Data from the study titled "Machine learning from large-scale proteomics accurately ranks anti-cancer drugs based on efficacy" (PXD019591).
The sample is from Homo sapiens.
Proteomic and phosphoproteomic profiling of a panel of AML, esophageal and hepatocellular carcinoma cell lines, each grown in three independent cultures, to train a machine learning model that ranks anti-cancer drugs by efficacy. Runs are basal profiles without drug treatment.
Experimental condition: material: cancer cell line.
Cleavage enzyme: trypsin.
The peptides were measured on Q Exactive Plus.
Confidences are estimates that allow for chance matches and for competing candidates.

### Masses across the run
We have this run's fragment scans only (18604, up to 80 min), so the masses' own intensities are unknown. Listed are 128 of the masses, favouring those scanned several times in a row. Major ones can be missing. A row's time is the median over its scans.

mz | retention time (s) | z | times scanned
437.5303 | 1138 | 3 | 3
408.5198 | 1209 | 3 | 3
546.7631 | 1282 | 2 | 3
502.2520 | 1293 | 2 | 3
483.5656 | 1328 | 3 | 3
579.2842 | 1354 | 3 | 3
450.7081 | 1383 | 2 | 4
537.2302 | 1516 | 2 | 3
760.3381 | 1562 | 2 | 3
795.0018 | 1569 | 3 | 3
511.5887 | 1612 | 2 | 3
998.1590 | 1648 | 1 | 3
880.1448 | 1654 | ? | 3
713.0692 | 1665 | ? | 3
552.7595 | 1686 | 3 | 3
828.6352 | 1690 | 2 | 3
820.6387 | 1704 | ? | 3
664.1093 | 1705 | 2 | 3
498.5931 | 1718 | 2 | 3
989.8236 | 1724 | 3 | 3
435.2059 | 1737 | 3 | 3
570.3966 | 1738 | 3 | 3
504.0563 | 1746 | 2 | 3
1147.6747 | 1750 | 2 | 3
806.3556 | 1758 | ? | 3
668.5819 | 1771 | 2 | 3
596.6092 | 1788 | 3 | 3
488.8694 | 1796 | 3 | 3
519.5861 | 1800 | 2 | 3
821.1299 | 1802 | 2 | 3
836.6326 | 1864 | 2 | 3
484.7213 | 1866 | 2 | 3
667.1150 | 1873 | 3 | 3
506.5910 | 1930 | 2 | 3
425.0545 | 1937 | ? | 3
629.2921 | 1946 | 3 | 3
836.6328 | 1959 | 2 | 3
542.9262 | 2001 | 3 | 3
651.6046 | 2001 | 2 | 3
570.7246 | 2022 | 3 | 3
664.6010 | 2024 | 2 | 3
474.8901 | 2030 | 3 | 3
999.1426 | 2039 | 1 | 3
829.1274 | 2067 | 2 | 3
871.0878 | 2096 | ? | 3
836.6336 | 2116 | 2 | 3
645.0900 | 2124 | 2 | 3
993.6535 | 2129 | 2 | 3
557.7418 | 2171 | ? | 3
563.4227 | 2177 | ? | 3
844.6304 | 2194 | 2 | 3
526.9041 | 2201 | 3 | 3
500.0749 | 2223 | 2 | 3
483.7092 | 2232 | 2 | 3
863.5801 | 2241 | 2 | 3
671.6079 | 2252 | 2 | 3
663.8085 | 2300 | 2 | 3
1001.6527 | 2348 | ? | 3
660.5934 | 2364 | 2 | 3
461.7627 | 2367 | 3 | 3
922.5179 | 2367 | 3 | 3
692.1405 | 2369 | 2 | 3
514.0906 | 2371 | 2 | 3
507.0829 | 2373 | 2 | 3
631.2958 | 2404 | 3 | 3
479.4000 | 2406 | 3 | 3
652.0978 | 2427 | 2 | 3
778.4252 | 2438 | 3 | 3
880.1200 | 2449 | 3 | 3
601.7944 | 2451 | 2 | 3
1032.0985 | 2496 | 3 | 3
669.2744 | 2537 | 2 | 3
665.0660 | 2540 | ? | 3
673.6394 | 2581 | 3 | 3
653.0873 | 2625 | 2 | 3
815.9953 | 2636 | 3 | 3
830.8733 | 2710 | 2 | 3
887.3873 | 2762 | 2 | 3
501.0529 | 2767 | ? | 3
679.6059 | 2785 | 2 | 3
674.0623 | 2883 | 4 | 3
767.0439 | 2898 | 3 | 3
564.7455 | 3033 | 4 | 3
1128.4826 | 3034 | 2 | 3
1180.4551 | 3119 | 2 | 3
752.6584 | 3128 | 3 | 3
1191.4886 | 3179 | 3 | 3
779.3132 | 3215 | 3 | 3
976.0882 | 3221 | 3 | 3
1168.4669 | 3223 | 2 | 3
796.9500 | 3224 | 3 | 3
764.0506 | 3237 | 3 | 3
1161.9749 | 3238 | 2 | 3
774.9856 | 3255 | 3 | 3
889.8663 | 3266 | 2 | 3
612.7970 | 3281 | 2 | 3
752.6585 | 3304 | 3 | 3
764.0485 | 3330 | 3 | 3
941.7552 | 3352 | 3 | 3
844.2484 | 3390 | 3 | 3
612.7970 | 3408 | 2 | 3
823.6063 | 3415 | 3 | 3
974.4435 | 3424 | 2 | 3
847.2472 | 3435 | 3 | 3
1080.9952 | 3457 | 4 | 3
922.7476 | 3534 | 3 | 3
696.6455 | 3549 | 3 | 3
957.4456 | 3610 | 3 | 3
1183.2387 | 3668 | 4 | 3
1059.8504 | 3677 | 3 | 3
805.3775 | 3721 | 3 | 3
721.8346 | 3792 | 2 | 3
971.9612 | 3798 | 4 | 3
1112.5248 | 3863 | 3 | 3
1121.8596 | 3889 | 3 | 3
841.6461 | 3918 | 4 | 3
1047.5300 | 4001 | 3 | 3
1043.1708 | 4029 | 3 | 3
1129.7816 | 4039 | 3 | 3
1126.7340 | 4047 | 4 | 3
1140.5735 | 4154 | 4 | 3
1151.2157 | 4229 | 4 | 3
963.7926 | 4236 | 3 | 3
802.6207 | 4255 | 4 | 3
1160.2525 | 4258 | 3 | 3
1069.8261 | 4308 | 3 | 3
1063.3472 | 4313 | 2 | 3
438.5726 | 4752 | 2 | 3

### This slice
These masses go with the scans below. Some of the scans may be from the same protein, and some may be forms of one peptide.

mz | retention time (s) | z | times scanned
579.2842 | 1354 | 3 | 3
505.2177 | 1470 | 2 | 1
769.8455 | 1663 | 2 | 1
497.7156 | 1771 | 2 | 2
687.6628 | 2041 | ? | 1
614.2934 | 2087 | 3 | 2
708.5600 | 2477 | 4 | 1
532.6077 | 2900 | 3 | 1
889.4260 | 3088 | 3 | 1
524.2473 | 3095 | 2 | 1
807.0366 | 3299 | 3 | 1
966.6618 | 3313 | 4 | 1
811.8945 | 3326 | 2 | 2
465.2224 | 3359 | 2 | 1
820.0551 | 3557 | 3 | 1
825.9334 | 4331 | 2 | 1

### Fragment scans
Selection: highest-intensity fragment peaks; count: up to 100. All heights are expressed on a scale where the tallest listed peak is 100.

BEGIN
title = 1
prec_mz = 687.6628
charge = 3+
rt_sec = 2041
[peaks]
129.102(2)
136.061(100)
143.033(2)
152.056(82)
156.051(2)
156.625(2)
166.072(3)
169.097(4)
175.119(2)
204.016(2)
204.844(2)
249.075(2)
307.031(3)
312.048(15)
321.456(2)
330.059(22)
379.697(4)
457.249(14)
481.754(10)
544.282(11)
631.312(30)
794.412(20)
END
Top hit: RPPGPTTSPASTS[Phospho]LSSPGQR, probability 0.35 or RPPGPTTSPAS[Phospho]TSLSSPGQR, probability 0.30 or RPPGPTTSPAST[Phospho]SLSSPGQR, probability 0.20
Localization is not certain.
Source protein: 1-phosphatidylinositol 4,5-bisphosphate phosphodiesterase beta-3 (PLCB3, Q01970)
Matched peaks, taking the likeliest candidate: {"y1": 175.12, "y4": 457.25, "y5": 544.28, "y6": 631.31, "b8": 794.41, "b10^2": 481.75}

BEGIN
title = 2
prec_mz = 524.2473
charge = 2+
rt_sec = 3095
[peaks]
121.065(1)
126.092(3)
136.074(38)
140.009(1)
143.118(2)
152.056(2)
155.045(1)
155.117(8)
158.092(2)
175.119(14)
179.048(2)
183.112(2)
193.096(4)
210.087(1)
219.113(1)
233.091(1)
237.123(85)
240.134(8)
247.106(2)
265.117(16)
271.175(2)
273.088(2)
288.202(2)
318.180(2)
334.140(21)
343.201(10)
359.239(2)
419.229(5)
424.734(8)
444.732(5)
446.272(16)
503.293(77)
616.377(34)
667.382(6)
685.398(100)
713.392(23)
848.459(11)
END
Top hit: TYS[Phospho]LGSALR, probability 0.99
Source protein: Vimentin (VIM, P08670)
Matched peaks: {"y1": 175.12, "y2": 288.20, "y3": 359.24, "y4": 446.27, "y5": 503.29, "y6": 616.38, "b2": 265.12, "y1-NH3": 158.09, "y2-NH3": 271.18, "y7-H3PO4": 685.40, "y7-H3PO4^2": 343.20, "y8-H3PO4": 848.46, "y8-H3PO4^2": 424.73, "b2-H2O": 247.11, "b3-H3PO4": 334.14, "a2": 237.12, "immonium Y": 136.07}

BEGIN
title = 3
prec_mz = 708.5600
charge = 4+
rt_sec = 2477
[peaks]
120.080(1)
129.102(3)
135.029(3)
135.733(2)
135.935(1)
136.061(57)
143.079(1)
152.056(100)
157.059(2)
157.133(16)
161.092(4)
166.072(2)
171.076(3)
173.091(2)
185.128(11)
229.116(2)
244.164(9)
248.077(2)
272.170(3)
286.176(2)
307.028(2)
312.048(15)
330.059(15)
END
Top hit: no confident match

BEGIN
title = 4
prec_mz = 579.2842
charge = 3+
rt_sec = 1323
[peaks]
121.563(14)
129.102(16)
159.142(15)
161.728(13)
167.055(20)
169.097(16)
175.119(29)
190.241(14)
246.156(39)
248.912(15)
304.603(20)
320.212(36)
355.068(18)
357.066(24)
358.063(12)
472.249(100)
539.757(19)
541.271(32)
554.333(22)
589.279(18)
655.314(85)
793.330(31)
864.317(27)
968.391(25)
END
Top hit: KKEPAITSQNS[Phospho]PEAR, probability 0.99
Source protein: Transcription elongation factor A protein 1 (TCEA1, P23193)
Matched peaks: {"y1": 175.12, "y2": 246.16, "y4": 472.25, "y8": 968.39, "b2^2": 129.10, "b5": 554.33, "y5-H3PO4": 541.27, "y6-H3PO4": 655.31, "y7-NH3": 864.32, "internal PA": 169.10}

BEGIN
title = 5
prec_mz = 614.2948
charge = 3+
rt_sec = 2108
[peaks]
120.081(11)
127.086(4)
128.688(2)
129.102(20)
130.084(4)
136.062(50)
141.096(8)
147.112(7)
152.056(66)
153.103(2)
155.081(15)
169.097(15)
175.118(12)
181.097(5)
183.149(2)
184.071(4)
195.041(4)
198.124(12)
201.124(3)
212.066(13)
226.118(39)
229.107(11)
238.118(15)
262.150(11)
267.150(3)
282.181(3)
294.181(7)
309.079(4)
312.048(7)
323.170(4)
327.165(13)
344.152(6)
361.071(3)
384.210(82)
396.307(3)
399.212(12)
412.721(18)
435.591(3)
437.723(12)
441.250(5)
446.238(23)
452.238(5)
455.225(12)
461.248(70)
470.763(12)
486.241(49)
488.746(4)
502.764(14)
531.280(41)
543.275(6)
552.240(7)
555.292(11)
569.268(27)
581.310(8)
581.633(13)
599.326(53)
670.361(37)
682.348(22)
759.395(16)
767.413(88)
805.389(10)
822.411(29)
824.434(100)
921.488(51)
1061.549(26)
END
Top hit: PQTQNLGT[Phospho]PGPALSHSR, probability 0.99
Source protein: Vinexin (SORBS3, O60504)
Matched peaks: {"y1": 175.12, "y2": 262.15, "y3": 399.21, "y4": 486.24, "y5": 599.33, "y6": 670.36, "y7": 767.41, "y7^2": 384.21, "y8": 824.43, "y8^2": 412.72, "y9": 921.49, "y9^2": 461.25, "b2": 226.12, "b3": 327.17, "b4": 455.23, "b5": 569.27, "b6": 682.35, "y5-H2O": 581.31, "y9-H2O^2": 452.24, "y10-H3PO4^2": 502.76, "y11-H3PO4": 1061.55, "y11-H3PO4^2": 531.28, "y15-H3PO4^2": 759.40, "b5-NH3": 552.24, "b8-H3PO4": 822.41, "a2": 198.12, "precursor-H3PO4^3": 581.63, "internal PG-CO": 127.09, "internal PG": 155.08, "internal PA": 169.10, "internal LS": 201.12, "internal PAL": 282.18, "internal PGPA": 323.17}

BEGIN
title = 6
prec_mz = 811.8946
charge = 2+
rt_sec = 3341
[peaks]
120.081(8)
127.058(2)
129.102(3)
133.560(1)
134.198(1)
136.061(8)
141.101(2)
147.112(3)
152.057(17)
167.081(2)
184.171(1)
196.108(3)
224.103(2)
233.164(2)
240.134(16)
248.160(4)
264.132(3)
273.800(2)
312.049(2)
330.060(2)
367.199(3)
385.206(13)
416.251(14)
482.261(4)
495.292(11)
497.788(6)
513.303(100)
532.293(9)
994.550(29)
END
Top hit: GSLFGS[Phospho]PPTSVPPATK, probability 0.90
Source protein: WASH complex subunit 2A (WASHC2A, Q641Q2) (or a close relative)
Matched peaks: {"y1": 147.11, "y2": 248.16, "y4": 416.25, "y5": 513.30, "y10": 994.55, "y10^2": 497.79, "y1-H2O": 129.10, "y5-H2O": 495.29, "y11-H3PO4^2": 532.29, "b3-H2O": 240.13, "internal PPAT": 367.20, "internal PTSV": 385.21, "internal PPTSV": 482.26, "immonium F": 120.08}

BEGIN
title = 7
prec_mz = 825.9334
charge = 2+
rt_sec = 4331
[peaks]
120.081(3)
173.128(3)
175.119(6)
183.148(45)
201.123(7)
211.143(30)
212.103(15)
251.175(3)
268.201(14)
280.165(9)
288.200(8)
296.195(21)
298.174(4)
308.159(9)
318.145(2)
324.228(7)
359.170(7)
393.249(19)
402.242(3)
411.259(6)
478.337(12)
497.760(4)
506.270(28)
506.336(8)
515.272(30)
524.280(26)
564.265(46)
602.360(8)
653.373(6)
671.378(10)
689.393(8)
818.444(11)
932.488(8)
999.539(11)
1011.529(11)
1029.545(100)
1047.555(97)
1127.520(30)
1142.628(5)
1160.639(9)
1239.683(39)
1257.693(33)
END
Top hit: ISLPLPNFS[Phospho]SLNLR, probability 0.95
Source protein: Vimentin (VIM, P08670)
Matched peaks: {"y1": 175.12, "y2": 288.20, "y3": 402.24, "y5": 602.36, "y9": 1127.52, "y9^2": 564.27, "b2": 201.12, "b4": 411.26, "y6-H3PO4": 671.38, "y7-H3PO4": 818.44, "y8-H3PO4": 932.49, "y9-H3PO4": 1029.55, "y9-H3PO4^2": 515.27, "y10-H3PO4": 1142.63, "y11-H3PO4": 1239.68, "b3-H2O": 296.20, "b4-H2O": 393.25, "b5-H2O": 506.34, "a2": 173.13, "internal LP-CO": 183.15, "internal LP": 211.14, "internal PN": 212.10, "internal SLP-H2O": 280.17, "internal SLP": 298.17, "internal LPL": 324.23, "internal PNF": 359.17, "immonium F": 120.08}

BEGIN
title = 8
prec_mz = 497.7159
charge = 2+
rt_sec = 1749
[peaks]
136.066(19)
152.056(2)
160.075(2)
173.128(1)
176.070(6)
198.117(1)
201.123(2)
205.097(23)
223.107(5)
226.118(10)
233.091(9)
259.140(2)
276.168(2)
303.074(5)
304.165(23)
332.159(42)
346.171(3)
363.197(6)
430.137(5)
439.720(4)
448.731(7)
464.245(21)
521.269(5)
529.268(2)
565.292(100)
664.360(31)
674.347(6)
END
Top hit: S[Phospho]YVTTSTR, probability 0.99
Source protein: Vimentin (VIM, P08670)
Matched peaks: {"y2": 276.17, "y3": 363.20, "y4": 464.25, "y5": 565.29, "y6": 664.36, "b3": 430.14, "y2-NH3": 259.14, "y3-NH3": 346.17, "b2-H3PO4": 233.09, "b3-H3PO4": 332.16, "a2": 303.07, "precursor-H3PO4^2": 448.73, "internal VT-CO": 173.13, "internal VT": 201.12}

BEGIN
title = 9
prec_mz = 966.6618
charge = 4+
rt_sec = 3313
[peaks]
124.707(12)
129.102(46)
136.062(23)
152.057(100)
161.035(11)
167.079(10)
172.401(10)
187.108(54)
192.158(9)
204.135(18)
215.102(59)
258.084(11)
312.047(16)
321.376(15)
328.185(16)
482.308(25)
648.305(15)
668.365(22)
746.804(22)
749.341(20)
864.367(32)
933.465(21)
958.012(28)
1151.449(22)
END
Top hit: DVISNTSDVIGTC[Carbamidomethyl]EAADVAQKVDEDS[Phospho]AEDTQSNDGK, probability 0.25 or DVISNTS[Phospho]DVIGTC[Carbamidomethyl]EAADVAQKVDEDSAEDTQSNDGK, probability 0.15 or DVISNT[Phospho]SDVIGTC[Carbamidomethyl]EAADVAQKVDEDSAEDTQSNDGK, probability 0.10 or DVISNTSDVIGT[Phospho]C[Carbamidomethyl]EAADVAQKVDEDSAEDTQSNDGK, probability 0.05
Localization is not certain.
Source protein: STE20-like serine/threonine-protein kinase (SLK, Q9H2G2), if the peptide is right
Matched peaks, taking the likeliest candidate: {"y2": 204.14, "y7": 749.34, "y8": 864.37, "y21^2": 1151.45, "b2": 215.10, "b3": 328.19, "y1-H2O": 129.10, "a2": 187.11}

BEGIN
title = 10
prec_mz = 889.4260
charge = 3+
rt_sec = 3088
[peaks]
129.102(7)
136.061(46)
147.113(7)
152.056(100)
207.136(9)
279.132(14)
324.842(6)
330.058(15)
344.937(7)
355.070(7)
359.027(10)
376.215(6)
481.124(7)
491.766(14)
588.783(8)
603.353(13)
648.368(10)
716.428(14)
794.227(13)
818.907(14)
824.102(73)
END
Top hit: SVRPTDS[Phospho]NVS[Phospho]PAISIHEIGAVGATK, probability 0.25 or S[Phospho]VRPTDSNVS[Phospho]PAISIHEIGAVGATK, probability 0.25 or SVRPT[Phospho]DSNVS[Phospho]PAISIHEIGAVGATK, probability 0.15 or SVRPTDSNVS[Phospho]PAIS[Phospho]IHEIGAVGATK, probability 0.10
Localization is not certain.
Source protein: Phosphorylase b kinase regulatory subunit alpha, skeletal muscle isoform (PHKA1, P46020), if the peptide is right
Matched peaks, taking the likeliest candidate: {"y1": 147.11, "y4": 376.22, "y7": 603.35, "y8": 716.43, "y10^2": 491.77, "y13^2": 648.37, "y1-H2O": 129.10}

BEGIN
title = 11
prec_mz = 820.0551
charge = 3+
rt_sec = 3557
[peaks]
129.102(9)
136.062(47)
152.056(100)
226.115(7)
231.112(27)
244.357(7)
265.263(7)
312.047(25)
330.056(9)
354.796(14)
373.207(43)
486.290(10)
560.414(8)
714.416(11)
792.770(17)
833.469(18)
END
Top hit: KIEEAM[Oxidation]DGSET[Phospho]PQLFTVLPEK, probability 0.50 or KIEEAM[Oxidation]DGS[Phospho]ETPQLFTVLPEK, probability 0.10
Localization is not certain.
Source protein: Splicing factor 3B subunit 2 (SF3B2, Q13435), if the peptide is right
Matched peaks, taking the likeliest candidate: {"y3": 373.21, "y4": 486.29, "y7": 833.47, "y1-H2O": 129.10}

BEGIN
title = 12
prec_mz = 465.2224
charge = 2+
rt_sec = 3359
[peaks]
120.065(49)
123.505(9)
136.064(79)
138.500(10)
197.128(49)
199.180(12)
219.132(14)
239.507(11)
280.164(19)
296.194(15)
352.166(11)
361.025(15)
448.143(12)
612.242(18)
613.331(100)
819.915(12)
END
Top hit: AYT[Phospho]PVVVT, probability 0.80
Source protein: Cyclin-dependent kinase 11A (CDK11A, Q9UQ88) (or a close relative), if the peptide is right
Matched peaks: {"y1": 120.07, "y2": 219.13, "b5": 612.24, "b6-H3PO4": 613.33, "internal PV": 197.13, "internal PVV": 296.19}

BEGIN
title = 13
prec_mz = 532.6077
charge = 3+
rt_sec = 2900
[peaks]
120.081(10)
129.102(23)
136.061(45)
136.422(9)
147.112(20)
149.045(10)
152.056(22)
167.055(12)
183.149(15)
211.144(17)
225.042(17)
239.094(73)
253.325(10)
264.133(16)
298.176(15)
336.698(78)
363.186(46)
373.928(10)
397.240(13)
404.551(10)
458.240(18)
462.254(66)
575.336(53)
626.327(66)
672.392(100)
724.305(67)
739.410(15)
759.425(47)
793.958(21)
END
Top hit: KYS[Phospho]PPAISPLVSEK, probability 0.99
Source protein: Ubiquitin carboxyl-terminal hydrolase 10 (USP10, Q14694)
Matched peaks: {"y1": 147.11, "y3": 363.19, "y4": 462.25, "y5": 575.34, "y6": 672.39, "y6^2": 336.70, "y7": 759.43, "b6": 724.31, "y1-H2O": 129.10, "b4-H3PO4": 458.24, "b6-H3PO4": 626.33, "b7-H3PO4": 739.41, "internal PL-CO": 183.15, "internal PL": 211.14, "internal ISP": 298.18}

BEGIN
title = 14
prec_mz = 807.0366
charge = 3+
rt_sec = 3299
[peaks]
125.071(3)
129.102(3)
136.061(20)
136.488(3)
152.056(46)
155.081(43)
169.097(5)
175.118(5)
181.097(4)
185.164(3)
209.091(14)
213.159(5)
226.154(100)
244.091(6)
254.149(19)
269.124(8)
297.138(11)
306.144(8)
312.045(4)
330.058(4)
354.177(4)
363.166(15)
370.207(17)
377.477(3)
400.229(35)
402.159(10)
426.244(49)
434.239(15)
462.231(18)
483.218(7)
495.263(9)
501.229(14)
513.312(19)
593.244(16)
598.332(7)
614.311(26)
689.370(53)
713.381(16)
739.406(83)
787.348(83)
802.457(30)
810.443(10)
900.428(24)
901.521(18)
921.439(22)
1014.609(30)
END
Top hit: [Gln->pyro-Glu]-QPPGVPNGPSSPTNES[Phospho]APELPQR, probability 0.45 or [Gln->pyro-Glu]-QPPGVPNGPSS[Phospho]PTNESAPELPQR, probability 0.30 or [Gln->pyro-Glu]-QPPGVPNGPS[Phospho]SPTNESAPELPQR, probability 0.10 or [Gln->pyro-Glu]-QPPGVPNGPSSPT[Phospho]NESAPELPQR, probability 0.05
Localization is not certain.
Source protein: WAS/WASL-interacting protein family member 2 (WIPF2, Q8TF74)
Matched peaks, taking the likeliest candidate: {"y1": 175.12, "y3": 400.23, "y4": 513.31, "y6": 739.41, "y6^2": 370.21, "y7": 810.44, "b2": 209.09, "b3": 306.14, "b4": 363.17, "b5": 462.23, "a2": 181.10, "a5": 434.24, "internal PGV": 254.15, "internal PNG": 269.12}

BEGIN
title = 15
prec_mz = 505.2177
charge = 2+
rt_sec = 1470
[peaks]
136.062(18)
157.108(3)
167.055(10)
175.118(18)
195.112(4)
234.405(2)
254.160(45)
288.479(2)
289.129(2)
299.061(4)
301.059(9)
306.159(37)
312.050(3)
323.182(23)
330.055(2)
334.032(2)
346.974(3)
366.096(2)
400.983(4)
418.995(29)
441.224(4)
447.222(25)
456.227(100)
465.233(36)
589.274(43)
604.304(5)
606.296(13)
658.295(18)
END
Top hit: RPS[Phospho]PGEMR, probability 0.99
Source protein: Phostensin (PPP1R18, Q6NYC8)
Matched peaks: {"y1": 175.12, "y2": 306.16, "y5": 589.27, "b2": 254.16, "y1-H2O": 157.11, "y2-NH3": 289.13, "y6-H3PO4": 658.30, "b3-H3PO4": 323.18, "b6-H3PO4": 606.30, "precursor-H3PO4^2": 456.23}

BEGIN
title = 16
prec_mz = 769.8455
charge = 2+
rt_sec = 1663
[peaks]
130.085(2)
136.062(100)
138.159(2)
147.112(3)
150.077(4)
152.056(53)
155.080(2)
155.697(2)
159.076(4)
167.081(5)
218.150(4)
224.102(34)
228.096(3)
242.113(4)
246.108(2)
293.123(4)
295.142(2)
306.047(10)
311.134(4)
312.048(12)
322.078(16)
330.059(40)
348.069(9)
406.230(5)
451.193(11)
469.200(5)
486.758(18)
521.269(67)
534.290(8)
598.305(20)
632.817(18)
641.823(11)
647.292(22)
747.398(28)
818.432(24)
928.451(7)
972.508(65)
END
Top hit: TGSPGS[Phospho]PGAGGVQSTAK, probability 0.99
Source protein: Cytoplasmic dynein 1 light intermediate chain 2 (DYNC1LI2, O43237)
Matched peaks: {"y1": 147.11, "y2": 218.15, "y4": 406.23, "y5": 534.29, "y8": 747.40, "y9": 818.43, "y11": 972.51, "y11^2": 486.76, "y14^2": 647.29, "b2": 159.08, "b3": 246.11, "y1-NH3": 130.09, "y12-H3PO4^2": 521.27, "y14-H3PO4^2": 598.31, "y15-H3PO4^2": 641.82, "b3-H2O": 228.10, "b6-H3PO4": 469.20, "internal PG": 155.08, "internal GSP-H2O": 224.10, "internal GSP": 242.11, "internal PGS[Phospho]": 322.08}

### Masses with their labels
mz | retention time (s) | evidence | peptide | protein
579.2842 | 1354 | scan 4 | KKEPAITSQNS[Phospho]PEAR | TCEA1
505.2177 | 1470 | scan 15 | RPS[Phospho]PGEMR | PPP1R18
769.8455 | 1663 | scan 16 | TGSPGS[Phospho]PGAGGVQSTAK | DYNC1LI2
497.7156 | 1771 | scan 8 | S[Phospho]YVTTSTR | VIM
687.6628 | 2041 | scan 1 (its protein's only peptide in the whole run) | RPPGPTTSPASTS[Phospho]LSSPGQR (site uncertain) | PLCB3 (rests on one peptide)
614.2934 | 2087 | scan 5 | PQTQNLGT[Phospho]PGPALSHSR | SORBS3
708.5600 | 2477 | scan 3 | unknown | -
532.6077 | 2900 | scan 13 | KYS[Phospho]PPAISPLVSEK | USP10
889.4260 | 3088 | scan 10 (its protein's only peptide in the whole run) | SVRPTDS[Phospho]NVS[Phospho]PAISIHEIGAVGATK (only a guess) | PHKA1, if the peptide is right (rests on one peptide)
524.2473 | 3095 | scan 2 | TYS[Phospho]LGSALR | VIM
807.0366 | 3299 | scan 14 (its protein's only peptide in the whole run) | [Gln->pyro-Glu]-QPPGVPNGPSSPTNES[Phospho]APELPQR (site uncertain) | WIPF2 (rests on one peptide)
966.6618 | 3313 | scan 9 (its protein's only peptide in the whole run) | DVISNTSDVIGTC[Carbamidomethyl]EAADVAQKVDEDS[Phospho]AEDTQSNDGK (only a guess) | SLK, if the peptide is right (rests on one peptide)
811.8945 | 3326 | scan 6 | GSLFGS[Phospho]PPTSVPPATK | WASHC2A (or a close relative)
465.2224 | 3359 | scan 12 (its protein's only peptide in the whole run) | AYT[Phospho]PVVVT (uncertain) | CDK11A (or a close relative), if the peptide is right (rests on one peptide)
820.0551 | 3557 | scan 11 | KIEEAM[Oxidation]DGSET[Phospho]PQLFTVLPEK (uncertain) | SF3B2, if the peptide is right
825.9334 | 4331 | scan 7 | ISLPLPNFS[Phospho]SLNLR | VIM

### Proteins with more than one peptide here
- Scans 2, 7 and 8: 3 peptides of Vimentin (VIM, P08670). These scans cover residues 29-45 and 411-424 of its 466 residues.